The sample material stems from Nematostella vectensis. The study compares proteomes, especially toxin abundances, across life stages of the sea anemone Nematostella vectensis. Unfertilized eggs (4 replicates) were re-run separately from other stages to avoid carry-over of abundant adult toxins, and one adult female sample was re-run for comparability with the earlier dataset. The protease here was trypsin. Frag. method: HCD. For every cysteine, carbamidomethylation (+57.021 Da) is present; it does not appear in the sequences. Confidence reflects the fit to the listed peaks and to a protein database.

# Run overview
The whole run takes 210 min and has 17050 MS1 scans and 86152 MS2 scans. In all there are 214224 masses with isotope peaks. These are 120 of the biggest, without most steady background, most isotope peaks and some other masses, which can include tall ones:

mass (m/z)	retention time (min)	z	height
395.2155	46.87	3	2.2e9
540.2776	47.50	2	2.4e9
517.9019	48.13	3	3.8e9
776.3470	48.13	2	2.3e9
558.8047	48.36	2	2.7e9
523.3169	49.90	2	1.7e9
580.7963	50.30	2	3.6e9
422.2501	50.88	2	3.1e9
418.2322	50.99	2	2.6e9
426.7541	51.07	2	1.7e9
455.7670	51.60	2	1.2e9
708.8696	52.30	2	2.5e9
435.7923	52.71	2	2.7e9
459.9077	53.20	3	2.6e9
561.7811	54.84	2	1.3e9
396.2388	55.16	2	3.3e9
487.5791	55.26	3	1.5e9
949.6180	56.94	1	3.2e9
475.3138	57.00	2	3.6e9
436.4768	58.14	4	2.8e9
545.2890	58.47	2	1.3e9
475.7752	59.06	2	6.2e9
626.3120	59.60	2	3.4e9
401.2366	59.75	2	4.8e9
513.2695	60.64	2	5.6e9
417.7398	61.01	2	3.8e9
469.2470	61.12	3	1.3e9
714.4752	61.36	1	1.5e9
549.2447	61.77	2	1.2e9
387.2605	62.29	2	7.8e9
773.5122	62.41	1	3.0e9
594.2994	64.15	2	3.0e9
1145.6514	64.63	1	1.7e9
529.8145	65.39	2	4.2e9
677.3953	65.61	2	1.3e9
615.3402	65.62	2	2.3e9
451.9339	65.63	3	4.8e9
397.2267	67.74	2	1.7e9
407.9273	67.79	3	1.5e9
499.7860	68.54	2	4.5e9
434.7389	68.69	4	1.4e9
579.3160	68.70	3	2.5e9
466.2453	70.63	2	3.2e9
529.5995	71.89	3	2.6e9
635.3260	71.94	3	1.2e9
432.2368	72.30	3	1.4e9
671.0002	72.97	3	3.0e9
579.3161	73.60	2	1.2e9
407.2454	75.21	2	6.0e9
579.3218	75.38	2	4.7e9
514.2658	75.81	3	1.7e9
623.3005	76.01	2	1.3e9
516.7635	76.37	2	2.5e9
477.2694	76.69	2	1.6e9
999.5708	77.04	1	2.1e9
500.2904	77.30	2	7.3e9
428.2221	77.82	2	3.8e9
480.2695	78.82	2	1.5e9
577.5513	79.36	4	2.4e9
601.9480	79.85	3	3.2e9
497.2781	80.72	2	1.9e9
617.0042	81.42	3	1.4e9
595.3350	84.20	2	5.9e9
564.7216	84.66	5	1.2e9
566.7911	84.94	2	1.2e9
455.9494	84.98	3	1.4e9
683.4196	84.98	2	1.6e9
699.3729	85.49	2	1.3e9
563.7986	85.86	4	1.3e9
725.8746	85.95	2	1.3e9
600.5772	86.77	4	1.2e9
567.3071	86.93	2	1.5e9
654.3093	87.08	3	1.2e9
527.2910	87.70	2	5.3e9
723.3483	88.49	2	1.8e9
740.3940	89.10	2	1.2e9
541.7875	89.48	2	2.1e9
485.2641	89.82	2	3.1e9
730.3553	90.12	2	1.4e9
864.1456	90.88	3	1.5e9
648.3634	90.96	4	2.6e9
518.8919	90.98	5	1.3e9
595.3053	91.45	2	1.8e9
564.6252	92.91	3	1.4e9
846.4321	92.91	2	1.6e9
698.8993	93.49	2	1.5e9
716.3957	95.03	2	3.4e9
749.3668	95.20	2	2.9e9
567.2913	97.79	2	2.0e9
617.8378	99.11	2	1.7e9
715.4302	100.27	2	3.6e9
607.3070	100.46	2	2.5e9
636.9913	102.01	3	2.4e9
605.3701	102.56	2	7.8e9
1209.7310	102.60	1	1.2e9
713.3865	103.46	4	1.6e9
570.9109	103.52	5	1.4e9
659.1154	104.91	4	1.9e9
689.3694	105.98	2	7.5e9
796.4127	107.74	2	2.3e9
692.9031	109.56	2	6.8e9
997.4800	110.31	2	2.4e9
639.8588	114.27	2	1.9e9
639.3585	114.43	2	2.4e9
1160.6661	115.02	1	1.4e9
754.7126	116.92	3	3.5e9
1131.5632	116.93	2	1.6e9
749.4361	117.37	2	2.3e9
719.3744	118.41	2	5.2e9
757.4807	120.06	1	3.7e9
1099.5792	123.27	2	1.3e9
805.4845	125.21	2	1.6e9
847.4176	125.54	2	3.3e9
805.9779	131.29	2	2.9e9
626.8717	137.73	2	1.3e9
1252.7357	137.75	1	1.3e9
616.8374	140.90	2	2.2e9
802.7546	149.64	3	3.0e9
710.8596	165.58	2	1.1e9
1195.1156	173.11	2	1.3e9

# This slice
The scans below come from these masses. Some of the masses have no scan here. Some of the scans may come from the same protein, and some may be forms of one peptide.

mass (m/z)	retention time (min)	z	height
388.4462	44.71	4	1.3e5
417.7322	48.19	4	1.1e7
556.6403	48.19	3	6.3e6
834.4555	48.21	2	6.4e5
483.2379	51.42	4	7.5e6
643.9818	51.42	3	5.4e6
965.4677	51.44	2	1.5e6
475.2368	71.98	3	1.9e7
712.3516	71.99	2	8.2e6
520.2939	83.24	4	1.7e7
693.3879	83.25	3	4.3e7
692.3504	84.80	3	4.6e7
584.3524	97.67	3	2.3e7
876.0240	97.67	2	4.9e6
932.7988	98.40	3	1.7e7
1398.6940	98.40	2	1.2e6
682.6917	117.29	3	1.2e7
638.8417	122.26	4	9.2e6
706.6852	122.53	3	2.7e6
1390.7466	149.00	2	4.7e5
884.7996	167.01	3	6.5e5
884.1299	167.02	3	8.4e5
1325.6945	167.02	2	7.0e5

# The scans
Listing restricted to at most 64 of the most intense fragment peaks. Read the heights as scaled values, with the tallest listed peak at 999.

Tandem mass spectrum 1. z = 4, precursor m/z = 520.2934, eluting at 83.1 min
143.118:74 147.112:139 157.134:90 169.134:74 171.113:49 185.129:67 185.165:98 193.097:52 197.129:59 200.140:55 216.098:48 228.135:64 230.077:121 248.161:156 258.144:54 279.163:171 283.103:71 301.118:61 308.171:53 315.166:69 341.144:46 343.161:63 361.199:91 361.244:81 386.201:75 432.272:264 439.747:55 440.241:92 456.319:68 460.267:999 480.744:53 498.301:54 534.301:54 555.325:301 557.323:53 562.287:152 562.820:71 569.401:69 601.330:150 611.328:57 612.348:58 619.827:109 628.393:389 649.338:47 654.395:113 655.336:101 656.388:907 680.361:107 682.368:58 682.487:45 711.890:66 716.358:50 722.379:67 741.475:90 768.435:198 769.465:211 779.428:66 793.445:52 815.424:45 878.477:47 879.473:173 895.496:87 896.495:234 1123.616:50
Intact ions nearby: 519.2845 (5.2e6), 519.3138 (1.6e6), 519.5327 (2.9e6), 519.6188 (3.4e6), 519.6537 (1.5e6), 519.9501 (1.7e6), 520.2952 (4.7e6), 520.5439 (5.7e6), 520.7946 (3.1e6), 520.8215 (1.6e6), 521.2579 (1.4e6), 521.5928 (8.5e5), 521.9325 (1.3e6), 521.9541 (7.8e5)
Fragment matches: y(1) +K = 147.112; y(2) +T = 248.161; y(3) +I = 361.244; y(4) +H = 498.301; y(5) +G = 555.325; y(6) +V = 654.395; y(7) +N = 768.435; y(8) +Q = 896.495; y(11) +GGI = 1123.616; y(12)^2 +D = 619.827; y(14)^2 +LA = 711.890; b(3) +RFG = 361.199; b(4) +V = 460.267; b(5) +P = 557.323; b(5)^2 = 279.163; b(6) +V = 656.388; b(7) +L = 769.465; y(8)-H2O = 878.477; y(8)-NH3 = 879.473; y(8)-H2O^2 = 439.747; y(8)-NH3^2 = 440.241; a(4) = 432.272; a(6) = 628.393; a(7) = 741.475; GI-CO internal = 143.118; LA-CO internal = 157.134; VP-CO internal = 169.134; GI internal = 171.113; LA internal = 185.129; VP internal = 197.129; GGI internal = 228.135; DGG internal = 230.077; GHI internal = 308.171; DGGI internal = 343.161
Candidates:
#1 RFGVPVLADGGIQNVGHITK: very strong

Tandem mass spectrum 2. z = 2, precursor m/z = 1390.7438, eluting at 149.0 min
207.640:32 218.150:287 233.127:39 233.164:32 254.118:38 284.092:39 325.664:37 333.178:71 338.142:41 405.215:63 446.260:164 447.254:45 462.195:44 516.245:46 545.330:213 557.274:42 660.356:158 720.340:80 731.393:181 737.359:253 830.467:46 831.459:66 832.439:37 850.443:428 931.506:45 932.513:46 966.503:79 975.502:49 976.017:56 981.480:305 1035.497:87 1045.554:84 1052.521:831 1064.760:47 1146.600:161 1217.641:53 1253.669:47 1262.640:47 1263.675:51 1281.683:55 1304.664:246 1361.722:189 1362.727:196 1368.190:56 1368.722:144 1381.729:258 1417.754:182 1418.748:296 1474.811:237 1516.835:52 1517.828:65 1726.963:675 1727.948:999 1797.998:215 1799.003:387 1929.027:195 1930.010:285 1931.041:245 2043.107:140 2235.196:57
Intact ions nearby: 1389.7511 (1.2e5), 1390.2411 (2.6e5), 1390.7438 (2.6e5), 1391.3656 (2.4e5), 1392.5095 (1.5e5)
Fragment matches: y(2) +AK = 218.150; y(3) +D = 333.178; y(4) +I = 446.260; y(5) +V = 545.330; y(6) +D = 660.356; y(7) +A = 731.393; y(8) +V = 830.467; y(9) +T = 931.506; y(10) +N = 1045.554; y(11) +T = 1146.600; y(12) +A = 1217.641; y(13) +S = 1304.664; y(14) +L = 1417.754; y(15) +V = 1516.835; y(17) +PL = 1726.963; y(18) +A = 1797.998; y(19) +M = 1929.027; b(3) +KFE = 405.215; b(6) +QGF = 737.359; b(7) +I = 850.443; b(8) +M = 981.480; b(9) +A = 1052.521; b(11) +PL = 1262.640; b(12) +V = 1361.722; b(13) +L = 1474.811; b(4)-NH3 = 516.245; b(6)-NH3 = 720.340; b(7)-H2O = 832.439; b(9)-NH3 = 1035.497; b(18)-H2O = 1931.041; b(18)-NH3^2 = 966.503; FEQG internal = 462.195; y(9) 13C = 932.513; b(12) 13C = 1362.727; y(14) 13C = 1418.748; y(15) 13C = 1517.828; y(18) 13C = 1799.003
Candidates:
#1 KFEQGFIMAPLVLSATNTVADVIDAK isolated at M+2: very strong

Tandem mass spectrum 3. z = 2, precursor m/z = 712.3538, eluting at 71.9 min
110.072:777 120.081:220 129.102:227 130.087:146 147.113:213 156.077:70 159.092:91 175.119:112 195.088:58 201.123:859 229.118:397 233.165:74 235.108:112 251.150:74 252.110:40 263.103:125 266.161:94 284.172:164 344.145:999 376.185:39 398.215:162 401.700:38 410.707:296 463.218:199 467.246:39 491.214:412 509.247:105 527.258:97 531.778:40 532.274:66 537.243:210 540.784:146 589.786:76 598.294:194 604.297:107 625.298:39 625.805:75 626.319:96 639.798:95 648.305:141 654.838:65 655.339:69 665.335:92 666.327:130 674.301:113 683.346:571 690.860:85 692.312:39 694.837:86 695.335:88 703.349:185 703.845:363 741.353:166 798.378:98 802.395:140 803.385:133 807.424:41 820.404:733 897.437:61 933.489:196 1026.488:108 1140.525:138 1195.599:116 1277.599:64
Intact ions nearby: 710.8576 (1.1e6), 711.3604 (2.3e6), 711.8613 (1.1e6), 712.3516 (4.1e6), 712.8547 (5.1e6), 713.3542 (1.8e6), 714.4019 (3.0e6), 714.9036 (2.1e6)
Fragment matches: y(1) +K = 147.113; y(2) +H = 284.172; y(3) +N = 398.215; y(4) +E = 527.258; y(5) +V = 626.319; y(6) +G = 683.346; y(7) +H = 820.404; y(7)^2 = 410.707; y(8) +L = 933.489; y(8)^2 = 467.246; y(9)^2 +F = 540.784; y(10)^2 +D = 598.294; y(11)^2 +I = 654.838; b(2) +DI = 229.118; b(3) +D = 344.145; b(4) +F = 491.214; b(5) +L = 604.297; b(6) +H = 741.353; b(7) +G = 798.378; b(8) +V = 897.437; b(9) +E = 1026.488; b(10) +N = 1140.525; b(11) +H = 1277.599; y(1)-H2O = 129.102; y(1)-NH3 = 130.087; y(2)-H2O = 266.161; y(4)-H2O = 509.247; y(6)-H2O = 665.335; y(6)-NH3 = 666.327; y(7)-H2O = 802.395; y(7)-NH3 = 803.385; y(7)-H2O^2 = 401.700; y(9)-H2O^2 = 531.778; y(9)-NH3^2 = 532.274; y(10)-NH3^2 = 589.786; a(2) = 201.123; a(4) = 463.218; prec-H2O^2 = 703.349; prec-NH3^2 = 703.845; HG internal = 195.088; DF-CO internal = 235.108; LH internal = 251.150; NH internal = 252.110; DF internal = 263.103; IDF internal = 376.185; imm(H) = 110.072; imm(F) = 120.081; y(11)^2 13C = 655.339
Candidates:
#1 DIDFLHGVENHK: very strong

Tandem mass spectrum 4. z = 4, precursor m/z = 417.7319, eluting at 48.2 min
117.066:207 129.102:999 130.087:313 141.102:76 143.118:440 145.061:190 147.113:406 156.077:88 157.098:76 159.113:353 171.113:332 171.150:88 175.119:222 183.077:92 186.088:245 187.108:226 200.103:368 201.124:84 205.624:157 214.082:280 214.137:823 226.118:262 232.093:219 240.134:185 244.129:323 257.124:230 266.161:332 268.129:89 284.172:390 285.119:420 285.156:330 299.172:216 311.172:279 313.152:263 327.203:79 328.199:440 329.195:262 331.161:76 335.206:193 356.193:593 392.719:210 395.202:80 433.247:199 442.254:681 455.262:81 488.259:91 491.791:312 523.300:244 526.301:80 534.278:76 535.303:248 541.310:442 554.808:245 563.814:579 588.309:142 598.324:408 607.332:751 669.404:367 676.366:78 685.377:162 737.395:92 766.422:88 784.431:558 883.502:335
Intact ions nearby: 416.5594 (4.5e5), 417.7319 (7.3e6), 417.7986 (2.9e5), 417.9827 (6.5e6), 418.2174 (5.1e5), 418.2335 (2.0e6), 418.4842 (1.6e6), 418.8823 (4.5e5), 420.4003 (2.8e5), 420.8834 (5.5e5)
Fragment matches: y(1) +K = 147.113; y(2) +H = 284.172; y(5) +GSI = 541.310; y(6) +K = 669.404; y(6)^2 = 335.206; y(7) +D = 784.431; y(7)^2 = 392.719; y(8) +V = 883.502; y(8)^2 = 442.254; y(9)^2 +V = 491.791; y(10)^2 +S = 535.303; y(11)^2 +G = 563.814; y(12)^2 +S = 607.332; y(14)^2 +GV = 685.377; b(2) +VA = 171.113; b(3) +Q = 299.172; b(4) +G = 356.193; b(5) +V = 455.262; y(1)-H2O = 129.102; y(1)-NH3 = 130.087; y(2)-H2O = 266.161; y(5)-H2O = 523.300; y(7)-H2O = 766.422; y(8)-H2O^2 = 433.247; y(10)-H2O^2 = 526.301; y(11)-H2O^2 = 554.808; y(12)-H2O^2 = 598.324; y(14)-H2O^2 = 676.366; a(2) = 143.118; a(4) = 328.199; SG-CO internal = 117.066; SG internal = 145.061; GV internal = 157.098; VS-CO internal = 159.113; QG internal = 186.088; VS internal = 187.108; AQ internal = 200.103; SI internal = 201.124; SGS-H2O internal = 214.082; SGS internal = 232.093; DK internal = 244.129; AQG internal = 257.124; QGV internal = 285.156; VSGS internal = 331.161; GSIH internal = 395.202
Candidates:
#1 VAQGVSGSVVDKGSIHK: very strong

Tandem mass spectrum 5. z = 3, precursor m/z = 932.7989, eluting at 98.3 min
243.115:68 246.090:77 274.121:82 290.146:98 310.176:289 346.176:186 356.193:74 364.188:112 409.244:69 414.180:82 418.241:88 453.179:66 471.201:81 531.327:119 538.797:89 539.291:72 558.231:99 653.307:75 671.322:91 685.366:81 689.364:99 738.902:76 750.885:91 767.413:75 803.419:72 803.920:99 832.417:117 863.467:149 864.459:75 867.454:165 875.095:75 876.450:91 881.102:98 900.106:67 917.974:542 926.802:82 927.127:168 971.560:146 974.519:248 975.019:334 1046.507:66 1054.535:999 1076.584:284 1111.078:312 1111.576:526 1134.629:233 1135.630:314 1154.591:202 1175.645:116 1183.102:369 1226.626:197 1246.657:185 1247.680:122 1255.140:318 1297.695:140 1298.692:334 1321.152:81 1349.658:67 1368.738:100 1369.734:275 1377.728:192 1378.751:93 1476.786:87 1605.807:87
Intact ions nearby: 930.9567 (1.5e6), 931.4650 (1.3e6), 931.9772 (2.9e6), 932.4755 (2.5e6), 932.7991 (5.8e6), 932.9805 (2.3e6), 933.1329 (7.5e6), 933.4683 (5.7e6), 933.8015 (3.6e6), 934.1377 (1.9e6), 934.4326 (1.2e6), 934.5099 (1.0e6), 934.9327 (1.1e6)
Fragment matches: y(2) +YK = 310.176; y(3) +V = 409.244; y(8) = 863.467; y(10) +GR = 1076.584; y(10)^2 = 538.797; y(11) +V = 1175.645; y(13) +MA = 1377.728; y(13)^2 = 689.364; y(14) +V = 1476.786; y(14)^2 = 738.902; y(15)^2 +E = 803.419; y(16)^2 +Q = 867.454; y(17)^2 +T = 917.974; y(18)^2 +I = 974.519; y(19)^2 +C = 1054.535; y(20)^2 +I = 1111.078; y(21)^2 +S = 1154.591; y(22)^2 +G = 1183.102; y(23)^2 +S = 1226.626; y(24)^2 +G = 1255.140; b(5)-H2O = 414.180; b(6)-H2O = 471.201; b(7)-H2O = 558.231; b(8)-H2O = 671.322; prec-H2O^3 = 926.802; prec-NH3^3 = 927.127; GMG internal = 246.090; IC internal = 274.121; y(15)^2 13C = 803.920; y(18)^2 13C = 975.019; y(20)^2 13C = 1111.576
Candidates:
#1 VGMGSGSICITQEVMAVGRPQGTAVYK: very strong

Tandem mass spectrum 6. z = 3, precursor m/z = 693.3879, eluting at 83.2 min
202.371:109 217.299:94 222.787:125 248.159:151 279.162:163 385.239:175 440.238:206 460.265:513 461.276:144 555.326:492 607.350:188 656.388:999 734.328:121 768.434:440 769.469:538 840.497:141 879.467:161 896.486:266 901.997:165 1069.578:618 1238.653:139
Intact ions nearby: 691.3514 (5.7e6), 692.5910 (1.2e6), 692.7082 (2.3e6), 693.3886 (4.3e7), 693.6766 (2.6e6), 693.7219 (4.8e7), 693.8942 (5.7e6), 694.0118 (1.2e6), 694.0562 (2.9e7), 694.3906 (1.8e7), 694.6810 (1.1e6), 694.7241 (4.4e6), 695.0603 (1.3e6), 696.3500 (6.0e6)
Same neutral mass as scan 1, in a different charge state and at about the same time. Recurring here: that scan's b(4), b(5)^2, b(6), b(7), y(2), y(5), y(7) and y(8).
Fragment matches: y(2) +TK = 248.159; y(5) +GHI = 555.326; y(7) +NV = 768.434; y(8) +Q = 896.486; y(12) = 1238.653; b(4) = 460.265; b(5)^2 +P = 279.162; b(6) +V = 656.388; b(7) +L = 769.469; b(7)^2 = 385.239; b(8) +A = 840.497; b(11) +DGG = 1069.578; y(8)-NH3 = 879.467; y(8)-NH3^2 = 440.238
Candidates:
#1 RFGVPVLADGGIQNVGHITK: very strong

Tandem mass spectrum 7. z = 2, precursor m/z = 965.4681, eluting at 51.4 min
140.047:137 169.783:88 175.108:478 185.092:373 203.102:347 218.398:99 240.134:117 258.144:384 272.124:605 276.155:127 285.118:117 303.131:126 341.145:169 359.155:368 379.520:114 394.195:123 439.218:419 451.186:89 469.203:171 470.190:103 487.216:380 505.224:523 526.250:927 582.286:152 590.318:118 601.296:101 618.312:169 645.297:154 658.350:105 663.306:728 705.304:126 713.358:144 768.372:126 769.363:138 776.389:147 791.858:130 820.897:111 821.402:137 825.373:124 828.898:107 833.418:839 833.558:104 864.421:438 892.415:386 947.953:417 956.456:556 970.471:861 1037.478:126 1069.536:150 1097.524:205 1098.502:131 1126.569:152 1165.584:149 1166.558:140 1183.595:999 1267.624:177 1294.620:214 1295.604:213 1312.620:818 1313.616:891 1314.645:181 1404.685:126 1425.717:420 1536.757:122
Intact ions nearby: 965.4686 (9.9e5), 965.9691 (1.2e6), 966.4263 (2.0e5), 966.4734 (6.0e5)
Fragment matches: y(2) +EK = 276.155; y(3) +Y = 439.218; y(4) +S = 526.250; y(5) +H = 663.306; y(6) +L = 776.389; y(7) +G = 833.418; y(8) +H = 970.471; y(9) +V = 1069.536; y(10) +G = 1126.569; y(11) +G = 1183.595; y(12) +E = 1312.620; y(13) +I = 1425.717; y(13)^2 = 713.358; y(15)^2 +SQ = 820.897; y(16)^2 +S = 864.421; b(2) +TT = 203.102; b(5) +SSQ = 505.224; b(6) +I = 618.312; b(11) = 1097.524; b(13) +GL = 1267.624; b(14) +H = 1404.685; b(17)^2 +SYE = 892.415; y(2)-H2O = 258.144; y(5)-H2O = 645.297; y(11)-H2O = 1165.584; y(11)-NH3 = 1166.558; y(12)-H2O = 1294.620; y(12)-NH3 = 1295.604; y(14)-NH3 = 1536.757; y(14)-H2O^2 = 768.372; b(2)-H2O = 185.092; b(3)-H2O = 272.124; b(4)-H2O = 359.155; b(5)-H2O = 487.216; a(2) = 175.108; prec-H2O^2 = 956.456; SSQ-H2O internal = 285.118; SSQ internal = 303.131; y(15)^2 13C = 821.402; y(12) 13C = 1313.616
Candidates:
#1 TTSSQIEGGVHGLHSYEK: very strong

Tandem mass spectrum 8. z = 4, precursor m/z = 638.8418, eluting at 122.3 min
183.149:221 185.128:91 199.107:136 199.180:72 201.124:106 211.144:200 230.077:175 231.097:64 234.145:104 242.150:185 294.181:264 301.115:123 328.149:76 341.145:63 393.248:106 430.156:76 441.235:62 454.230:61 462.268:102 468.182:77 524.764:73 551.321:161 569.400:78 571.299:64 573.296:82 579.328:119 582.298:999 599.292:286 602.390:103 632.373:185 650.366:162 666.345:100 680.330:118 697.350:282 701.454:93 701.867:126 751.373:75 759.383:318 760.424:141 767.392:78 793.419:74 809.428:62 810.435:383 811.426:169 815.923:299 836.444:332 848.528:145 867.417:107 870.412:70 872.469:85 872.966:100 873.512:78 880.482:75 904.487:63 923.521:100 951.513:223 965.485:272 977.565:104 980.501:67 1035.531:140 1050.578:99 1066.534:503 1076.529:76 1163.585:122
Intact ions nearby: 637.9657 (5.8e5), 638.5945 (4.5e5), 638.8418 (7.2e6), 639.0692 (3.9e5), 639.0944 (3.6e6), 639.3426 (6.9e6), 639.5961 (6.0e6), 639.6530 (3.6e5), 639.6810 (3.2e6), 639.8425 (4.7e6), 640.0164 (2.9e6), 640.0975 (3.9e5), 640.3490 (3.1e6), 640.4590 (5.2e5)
Fragment matches: y(4) = 462.268; y(6) +GI = 632.373; y(7) +Q = 760.424; y(8) +L = 873.512; y(17)^2 = 872.469; b(6) = 599.292; b(8) +PI = 809.428; b(20)-H2O^2 = 980.501; a(6) = 571.299; y(17)^2 13C = 872.966
Candidates:
#1 HGFSGIPITEN(+0.98)GQLGGILQGIVTSR: strong

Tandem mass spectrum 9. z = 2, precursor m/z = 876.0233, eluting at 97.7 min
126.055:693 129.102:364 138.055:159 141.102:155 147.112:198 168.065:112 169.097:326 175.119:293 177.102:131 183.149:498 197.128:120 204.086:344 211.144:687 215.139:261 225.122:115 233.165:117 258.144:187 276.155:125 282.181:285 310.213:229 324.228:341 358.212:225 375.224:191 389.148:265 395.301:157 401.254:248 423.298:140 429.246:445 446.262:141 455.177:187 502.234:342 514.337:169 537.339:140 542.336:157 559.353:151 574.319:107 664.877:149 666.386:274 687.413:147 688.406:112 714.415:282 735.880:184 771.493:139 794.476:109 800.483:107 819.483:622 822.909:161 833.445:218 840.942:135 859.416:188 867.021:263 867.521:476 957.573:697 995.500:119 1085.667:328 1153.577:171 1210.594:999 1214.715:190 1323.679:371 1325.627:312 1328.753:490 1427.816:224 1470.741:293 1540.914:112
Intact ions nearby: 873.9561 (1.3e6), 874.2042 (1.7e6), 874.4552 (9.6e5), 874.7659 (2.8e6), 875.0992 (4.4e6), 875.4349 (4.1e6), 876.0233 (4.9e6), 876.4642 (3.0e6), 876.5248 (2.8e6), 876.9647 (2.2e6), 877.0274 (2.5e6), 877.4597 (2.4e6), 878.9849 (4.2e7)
Fragment matches: y(1) +R = 175.119; y(5) = 559.353; y(9) = 957.573; y(10) +K = 1085.667; y(11) +E = 1214.715; y(12) +N = 1328.753; y(12)^2 = 664.877; y(13) +V = 1427.816; y(13)^2 = 714.415; y(14) +I = 1540.914; y(15)^2 +P = 819.483; b(2) +LP = 211.144; b(3) +I = 324.228; b(4) +V = 423.298; b(5) +N = 537.339; b(6) +E = 666.386; b(7) +K = 794.476; a(2) = 183.149; a(4) = 395.301; prec-H2O^2 = 867.021; EK internal = 258.144; PIV internal = 310.213; prec-H2O^2 13C = 867.521
Candidates:
#1 LPIVNEKGELVSLIAR: very strong
Probable co-eluting peptide: APIFIGSADDVKDYLK, charge 2, m/z 876.46; its peaks: y(1) = 147.112; b(2) = 169.097; b(3) = 282.181; b(4) = 429.246; b(5) = 542.336; y(8) = 995.500; y(10) = 1153.577; y(11) = 1210.594; y(12) = 1323.679; y(13) = 1470.741

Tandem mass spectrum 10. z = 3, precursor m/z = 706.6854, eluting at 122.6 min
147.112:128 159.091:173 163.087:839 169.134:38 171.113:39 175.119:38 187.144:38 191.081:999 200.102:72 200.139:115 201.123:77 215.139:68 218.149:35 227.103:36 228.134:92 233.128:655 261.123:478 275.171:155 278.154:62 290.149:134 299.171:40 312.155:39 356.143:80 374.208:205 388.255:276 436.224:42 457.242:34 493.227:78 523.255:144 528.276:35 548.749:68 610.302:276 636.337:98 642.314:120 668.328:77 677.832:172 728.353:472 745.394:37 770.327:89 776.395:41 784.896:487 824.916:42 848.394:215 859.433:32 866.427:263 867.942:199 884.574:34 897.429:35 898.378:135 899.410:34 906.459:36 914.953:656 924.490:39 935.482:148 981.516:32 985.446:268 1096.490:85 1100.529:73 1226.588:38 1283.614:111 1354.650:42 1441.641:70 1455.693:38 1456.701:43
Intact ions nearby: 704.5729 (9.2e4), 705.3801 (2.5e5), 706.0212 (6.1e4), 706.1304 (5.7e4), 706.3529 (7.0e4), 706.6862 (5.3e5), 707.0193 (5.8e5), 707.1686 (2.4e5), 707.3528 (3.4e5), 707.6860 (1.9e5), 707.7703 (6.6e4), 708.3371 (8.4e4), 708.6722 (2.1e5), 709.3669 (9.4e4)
Fragment matches: y(1) +K = 147.112; y(2) +A = 218.149; y(3) +G = 275.171; y(4) +L = 388.255; y(8) = 848.394; y(9) +H = 985.446; y(9)^2 = 493.227; y(11) +IQ = 1226.588; y(12) +G = 1283.614; y(12)^2 = 642.314; y(13) +A = 1354.650; y(13)^2 = 677.832; y(14) +T = 1455.693; y(14)^2 = 728.353; y(15)^2 +L = 784.896; y(16)^2 +Y = 866.427; y(17)^2 +P = 914.953; y(17)^3 = 610.302; b(1) +(+43.01)-F = 191.081; b(2) +V = 290.149; y(2)-H2O = 200.139; y(2)-NH3 = 201.123; y(10)-NH3 = 1096.490; y(10)-NH3^2 = 548.749; a(1) = 163.087; GI internal = 171.113; LT-CO internal = 187.144; LT internal = 215.139; PY-CO internal = 233.128; PY internal = 261.123; GIQ internal = 299.171; PYL internal = 374.208; y(14) 13C = 1456.701
Candidates:
#1 (+43.01)-FVPYLTAGIQHGCQDLGAK: strong

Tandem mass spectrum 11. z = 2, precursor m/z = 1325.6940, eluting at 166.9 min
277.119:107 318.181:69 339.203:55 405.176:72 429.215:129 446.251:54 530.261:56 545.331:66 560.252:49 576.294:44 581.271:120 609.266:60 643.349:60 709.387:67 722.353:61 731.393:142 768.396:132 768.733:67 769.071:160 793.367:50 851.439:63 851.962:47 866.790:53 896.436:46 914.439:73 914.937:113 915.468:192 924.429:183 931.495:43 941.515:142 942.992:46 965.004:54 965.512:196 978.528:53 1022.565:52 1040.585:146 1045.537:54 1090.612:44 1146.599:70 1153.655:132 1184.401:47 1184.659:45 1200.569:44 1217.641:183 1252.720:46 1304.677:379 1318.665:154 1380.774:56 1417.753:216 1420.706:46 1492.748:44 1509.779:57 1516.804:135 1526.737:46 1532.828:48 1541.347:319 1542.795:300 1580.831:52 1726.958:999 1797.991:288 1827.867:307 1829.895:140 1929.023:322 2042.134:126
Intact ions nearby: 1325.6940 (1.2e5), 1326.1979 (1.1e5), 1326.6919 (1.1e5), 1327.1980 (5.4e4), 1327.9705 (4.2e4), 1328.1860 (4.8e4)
Fragment matches: y(5) = 545.331; y(7) +AD = 731.393; y(9) +TV = 931.495; y(10) +N = 1045.537; y(11) +T = 1146.599; y(12) +A = 1217.641; y(13) +S = 1304.677; y(14) +L = 1417.753; y(14)^2 = 709.387; y(15) +V = 1516.804; y(17) +PL = 1726.958; y(18) +A = 1797.991; y(19) +M = 1929.023; y(19)^2 = 965.004; y(20) +I = 2042.134; b(2) +FE = 277.119; b(3) +Q = 405.176; b(5) +GF = 609.266; b(6) +I = 722.353; b(8) +MA = 924.429; a(5) = 581.271; a(8) = 896.436; GFI internal = 318.181
Candidates:
#1 FEQGFIMAPLVLSATNTVADVIDAK: very strong

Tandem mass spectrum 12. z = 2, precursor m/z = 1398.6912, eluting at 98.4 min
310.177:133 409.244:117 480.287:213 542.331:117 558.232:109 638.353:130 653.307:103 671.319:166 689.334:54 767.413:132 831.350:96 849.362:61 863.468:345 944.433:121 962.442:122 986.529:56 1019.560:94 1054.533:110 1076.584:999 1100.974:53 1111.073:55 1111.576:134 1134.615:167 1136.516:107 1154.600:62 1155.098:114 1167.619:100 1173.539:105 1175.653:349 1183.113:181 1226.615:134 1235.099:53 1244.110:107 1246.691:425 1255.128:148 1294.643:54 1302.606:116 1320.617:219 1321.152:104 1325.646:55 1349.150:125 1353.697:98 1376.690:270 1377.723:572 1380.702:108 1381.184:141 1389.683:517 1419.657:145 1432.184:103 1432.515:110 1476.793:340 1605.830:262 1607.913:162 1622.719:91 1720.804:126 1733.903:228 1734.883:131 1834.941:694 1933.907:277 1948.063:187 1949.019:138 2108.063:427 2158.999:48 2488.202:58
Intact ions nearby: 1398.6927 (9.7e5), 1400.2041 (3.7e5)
The same neutral mass as scan 5, in a different charge state and at about the same time. Shared peaks include scan 5's y(13), y(14), y(19)^2, y(20)^2, y(21)^2, y(22)^2, y(23)^2 and y(24)^2.
Fragment matches: y(2) +YK = 310.177; y(3) +V = 409.244; y(4) +A = 480.287; y(6) +GT = 638.353; y(8) +PQ = 863.468; y(9) +R = 1019.560; y(10) +G = 1076.584; y(11) +V = 1175.653; y(12) +A = 1246.691; y(13) +M = 1377.723; y(14) +V = 1476.793; y(15) +E = 1605.830; y(16) +Q = 1733.903; y(17) +T = 1834.941; y(18) +I = 1948.063; y(19) +C = 2108.063; y(19)^2 = 1054.533; y(20)^2 +I = 1111.073; y(21)^2 +S = 1154.600; y(22)^2 +G = 1183.113; y(23)^2 +S = 1226.615; y(24)^2 +G = 1255.128; y(26)^2 +GM = 1349.150; b(8) = 689.334; b(9) +C = 849.362; b(10) +I = 962.442; b(13) +TQE = 1320.617; b(14) +V = 1419.657; b(17) +MAV = 1720.804; b(19) +GR = 1933.907; b(21) +PQ = 2158.999; b(25)^2 = 1244.110; b(26)^2 +Y = 1325.646; b(7)-H2O = 558.232; b(8)-H2O = 671.319; b(9)-H2O = 831.350; b(10)-H2O = 944.433; b(12)-H2O = 1173.539; b(13)-H2O = 1302.606; b(25)-H2O^2 = 1235.099; prec-H2O^2 = 1389.683; y(20)^2 13C = 1111.576; y(21)^2 13C = 1155.098
Candidates:
#1 VGMGSGSICITQEVMAVGRPQGTAVYK: very strong

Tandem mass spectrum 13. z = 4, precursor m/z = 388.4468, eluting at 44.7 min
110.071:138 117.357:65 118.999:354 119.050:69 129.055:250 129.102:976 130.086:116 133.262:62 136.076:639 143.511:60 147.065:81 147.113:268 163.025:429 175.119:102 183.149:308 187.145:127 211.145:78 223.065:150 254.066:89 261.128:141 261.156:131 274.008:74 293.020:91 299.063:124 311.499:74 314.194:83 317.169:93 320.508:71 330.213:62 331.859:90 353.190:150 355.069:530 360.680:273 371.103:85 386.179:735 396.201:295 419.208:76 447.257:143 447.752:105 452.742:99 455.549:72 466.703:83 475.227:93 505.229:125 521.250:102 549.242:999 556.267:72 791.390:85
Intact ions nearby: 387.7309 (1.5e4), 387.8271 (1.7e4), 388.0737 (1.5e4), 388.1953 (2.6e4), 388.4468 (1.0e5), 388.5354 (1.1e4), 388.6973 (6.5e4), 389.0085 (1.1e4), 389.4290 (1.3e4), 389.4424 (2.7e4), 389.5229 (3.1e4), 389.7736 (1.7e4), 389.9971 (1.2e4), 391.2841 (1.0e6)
Fragment matches: y(1) +K = 147.113; y(2) +N = 261.156; y(4) +DE = 505.229; y(6)^2 +SK = 360.680; y(7) +A = 791.390; y(7)^2 = 396.201; y(8)^2 +L = 452.742; b(3) +NRD = 386.179; b(4) +Y = 549.242; y(1)-H2O = 129.102; y(1)-NH3 = 130.086; a(4) = 521.250; PL-CO internal = 183.149; PL internal = 211.145; imm(Y) = 136.076
Candidates:
#1 NRDYPLASKDENK isolated at M+1: very strong

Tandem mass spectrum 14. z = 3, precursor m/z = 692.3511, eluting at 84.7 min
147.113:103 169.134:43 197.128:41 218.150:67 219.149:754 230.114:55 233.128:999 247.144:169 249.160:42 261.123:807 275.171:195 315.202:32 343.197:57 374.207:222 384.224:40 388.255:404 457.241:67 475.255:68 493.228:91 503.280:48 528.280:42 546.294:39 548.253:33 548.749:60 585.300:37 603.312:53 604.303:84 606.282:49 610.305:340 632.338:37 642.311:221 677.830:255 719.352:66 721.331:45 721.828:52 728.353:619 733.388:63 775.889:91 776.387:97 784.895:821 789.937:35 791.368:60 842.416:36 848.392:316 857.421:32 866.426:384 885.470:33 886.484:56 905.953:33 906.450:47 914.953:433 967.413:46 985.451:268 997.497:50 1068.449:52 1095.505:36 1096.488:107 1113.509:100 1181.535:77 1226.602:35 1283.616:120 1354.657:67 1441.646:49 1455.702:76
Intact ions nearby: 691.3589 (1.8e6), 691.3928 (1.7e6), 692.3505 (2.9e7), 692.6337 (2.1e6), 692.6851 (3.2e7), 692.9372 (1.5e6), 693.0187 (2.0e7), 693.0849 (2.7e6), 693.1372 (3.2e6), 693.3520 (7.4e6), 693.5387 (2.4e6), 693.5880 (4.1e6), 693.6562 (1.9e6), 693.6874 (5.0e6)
Against scan 10, the neutral mass is about 43.00 Da lighter. Recurring here: scan 10's y(13), y(13)^2, y(14), y(14)^2, y(15)^2, y(16)^2, y(17)^2 and y(17)^3. Moved by the same mass: that scan's b(2) to 247.144.
Fragment matches: y(1) +K = 147.113; y(2) +A = 218.150; y(3) +G = 275.171; y(4) +L = 388.255; y(5) +D = 503.280; y(7) +CQ = 791.368; y(8) +G = 848.392; y(9) +H = 985.451; y(9)^2 = 493.228; y(10) +Q = 1113.509; y(11) +I = 1226.602; y(12) +G = 1283.616; y(12)^2 = 642.311; y(13) +A = 1354.657; y(13)^2 = 677.830; y(14) +T = 1455.702; y(14)^2 = 728.353; y(15)^2 +L = 784.895; y(16)^2 +Y = 866.426; y(17)^2 +P = 914.953; y(17)^3 = 610.305; b(2) +FV = 247.144; y(10)-H2O = 1095.505; y(10)-NH3 = 1096.488; y(10)-H2O^2 = 548.253; y(10)-NH3^2 = 548.749; y(14)-H2O^2 = 719.352; y(15)-H2O^2 = 775.889; y(15)-NH3^2 = 776.387; y(16)-H2O^2 = 857.421; y(17)-H2O^2 = 905.953; a(2) = 219.149; VP-CO internal = 169.134; VP internal = 197.128; TAG internal = 230.114; PY-CO internal = 233.128; PY internal = 261.123; LTAG internal = 343.197; PYL internal = 374.207; PYLT internal = 475.255; PYLTA internal = 546.294; PYLTAG internal = 603.312; y(17)-H2O^2 13C = 906.450
Candidates:
#1 FVPYLTAGIQHGCQDLGAK: very strong

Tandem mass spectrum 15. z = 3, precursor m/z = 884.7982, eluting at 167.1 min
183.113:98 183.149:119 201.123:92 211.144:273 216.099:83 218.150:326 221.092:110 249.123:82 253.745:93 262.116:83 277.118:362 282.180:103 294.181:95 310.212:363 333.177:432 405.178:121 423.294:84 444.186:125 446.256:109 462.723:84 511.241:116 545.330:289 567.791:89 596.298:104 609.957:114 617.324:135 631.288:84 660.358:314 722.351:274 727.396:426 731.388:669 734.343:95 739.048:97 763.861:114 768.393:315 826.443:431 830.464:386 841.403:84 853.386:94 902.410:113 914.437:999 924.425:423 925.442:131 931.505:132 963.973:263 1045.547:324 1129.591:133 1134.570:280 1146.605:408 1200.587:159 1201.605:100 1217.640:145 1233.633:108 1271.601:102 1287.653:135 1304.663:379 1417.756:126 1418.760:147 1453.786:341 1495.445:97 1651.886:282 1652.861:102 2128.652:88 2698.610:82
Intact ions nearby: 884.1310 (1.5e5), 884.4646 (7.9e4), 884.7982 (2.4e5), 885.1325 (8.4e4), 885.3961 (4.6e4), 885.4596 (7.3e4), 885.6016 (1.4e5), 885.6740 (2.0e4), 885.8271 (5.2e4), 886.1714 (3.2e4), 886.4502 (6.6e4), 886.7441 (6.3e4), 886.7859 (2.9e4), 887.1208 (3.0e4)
Fragment matches: y(2) +AK = 218.150; y(3) +D = 333.177; y(4) +I = 446.256; y(5) +V = 545.330; y(6) +D = 660.358; y(7) +A = 731.388; y(8) +V = 830.464; y(9) +T = 931.505; y(10) +N = 1045.547; y(11) +T = 1146.605; y(12) +A = 1217.640; y(13) +S = 1304.663; y(14) +L = 1417.756; b(2) +FE = 277.118; b(3) +Q = 405.178; b(6) +GFI = 722.351; b(7) +M = 853.386; b(8) +A = 924.425; b(10) +PL = 1134.570; b(11) +V = 1233.633; y(2)-NH3 = 201.123; y(11)-NH3 = 1129.591; y(13)-NH3 = 1287.653; b(4)-H2O = 444.186; a(2) = 249.123; PL-CO internal = 183.149; PL internal = 211.144; TN internal = 216.099; APL internal = 282.180; PLV internal = 310.212; PLVL internal = 423.294; y(14) 13C = 1418.760
Candidates:
#1 FEQGFIMAPLVLSATNTVADVIDAK isolated at M+2: very strong

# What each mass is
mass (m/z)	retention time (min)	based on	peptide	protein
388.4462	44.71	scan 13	NRDYPLASKDENK isolated at M+1	Inosine-5'-monophosphate dehydrogenase (A7RG06)
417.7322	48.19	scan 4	VAQGVSGSVVDKGSIHK	Inosine-5'-monophosphate dehydrogenase (A7RG06)
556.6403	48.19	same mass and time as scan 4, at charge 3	VAQGVSGSVVDKGSIHK	Inosine-5'-monophosphate dehydrogenase (A7RG06)
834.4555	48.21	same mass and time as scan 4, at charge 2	VAQGVSGSVVDKGSIHK	Inosine-5'-monophosphate dehydrogenase (A7RG06)
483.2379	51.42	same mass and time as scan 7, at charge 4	TTSSQIEGGVHGLHSYEK	Inosine-5'-monophosphate dehydrogenase (A7RG06)
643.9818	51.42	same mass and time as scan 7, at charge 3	TTSSQIEGGVHGLHSYEK	Inosine-5'-monophosphate dehydrogenase (A7RG06)
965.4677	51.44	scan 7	TTSSQIEGGVHGLHSYEK	Inosine-5'-monophosphate dehydrogenase (A7RG06)
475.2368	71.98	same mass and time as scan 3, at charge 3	DIDFLHGVENHK	Inosine-5'-monophosphate dehydrogenase (A7RG06)
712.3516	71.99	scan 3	DIDFLHGVENHK	Inosine-5'-monophosphate dehydrogenase (A7RG06)
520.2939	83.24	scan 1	RFGVPVLADGGIQNVGHITK	Inosine-5'-monophosphate dehydrogenase (A7RG06)
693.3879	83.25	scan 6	RFGVPVLADGGIQNVGHITK	Inosine-5'-monophosphate dehydrogenase (A7RG06)
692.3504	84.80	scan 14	FVPYLTAGIQHGCQDLGAK	Inosine-5'-monophosphate dehydrogenase (A7RG06)
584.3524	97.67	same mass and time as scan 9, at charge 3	LPIVNEKGELVSLIAR	Inosine-5'-monophosphate dehydrogenase (A7RG06)
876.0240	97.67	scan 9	LPIVNEKGELVSLIAR	Inosine-5'-monophosphate dehydrogenase (A7RG06)
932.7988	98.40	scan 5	VGMGSGSICITQEVMAVGRPQGTAVYK	Inosine-5'-monophosphate dehydrogenase (A7RG06)
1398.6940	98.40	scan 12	VGMGSGSICITQEVMAVGRPQGTAVYK	Inosine-5'-monophosphate dehydrogenase (A7RG06)
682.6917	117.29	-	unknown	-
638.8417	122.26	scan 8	HGFSGIPITEN(+0.98)GQLGGILQGIVTSR	Inosine-5'-monophosphate dehydrogenase (A7RG06)
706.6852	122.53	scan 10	(+43.01)-FVPYLTAGIQHGCQDLGAK	Inosine-5'-monophosphate dehydrogenase (A7RG06)
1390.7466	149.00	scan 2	KFEQGFIMAPLVLSATNTVADVIDAK isolated at M+2	Inosine-5'-monophosphate dehydrogenase (A7RG06)
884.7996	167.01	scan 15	FEQGFIMAPLVLSATNTVADVIDAK isolated at M+2	Inosine-5'-monophosphate dehydrogenase (A7RG06)
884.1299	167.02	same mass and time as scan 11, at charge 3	FEQGFIMAPLVLSATNTVADVIDAK	Inosine-5'-monophosphate dehydrogenase (A7RG06)
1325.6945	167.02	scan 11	FEQGFIMAPLVLSATNTVADVIDAK	Inosine-5'-monophosphate dehydrogenase (A7RG06)

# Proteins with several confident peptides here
- Scans 1, 2, 3, 4, 5, 6, 7, 8, 9, 10, 11, 12, 13, 14 and 15: 11 peptides of Inosine-5'-monophosphate dehydrogenase (NEMVEDRAFT_v1g177384, A7RG06). These scans cover residues 109-134, 137-173, 209-224, 230-242, 323-349, 356-375, 439-474 and 494-511 of its 514 residues.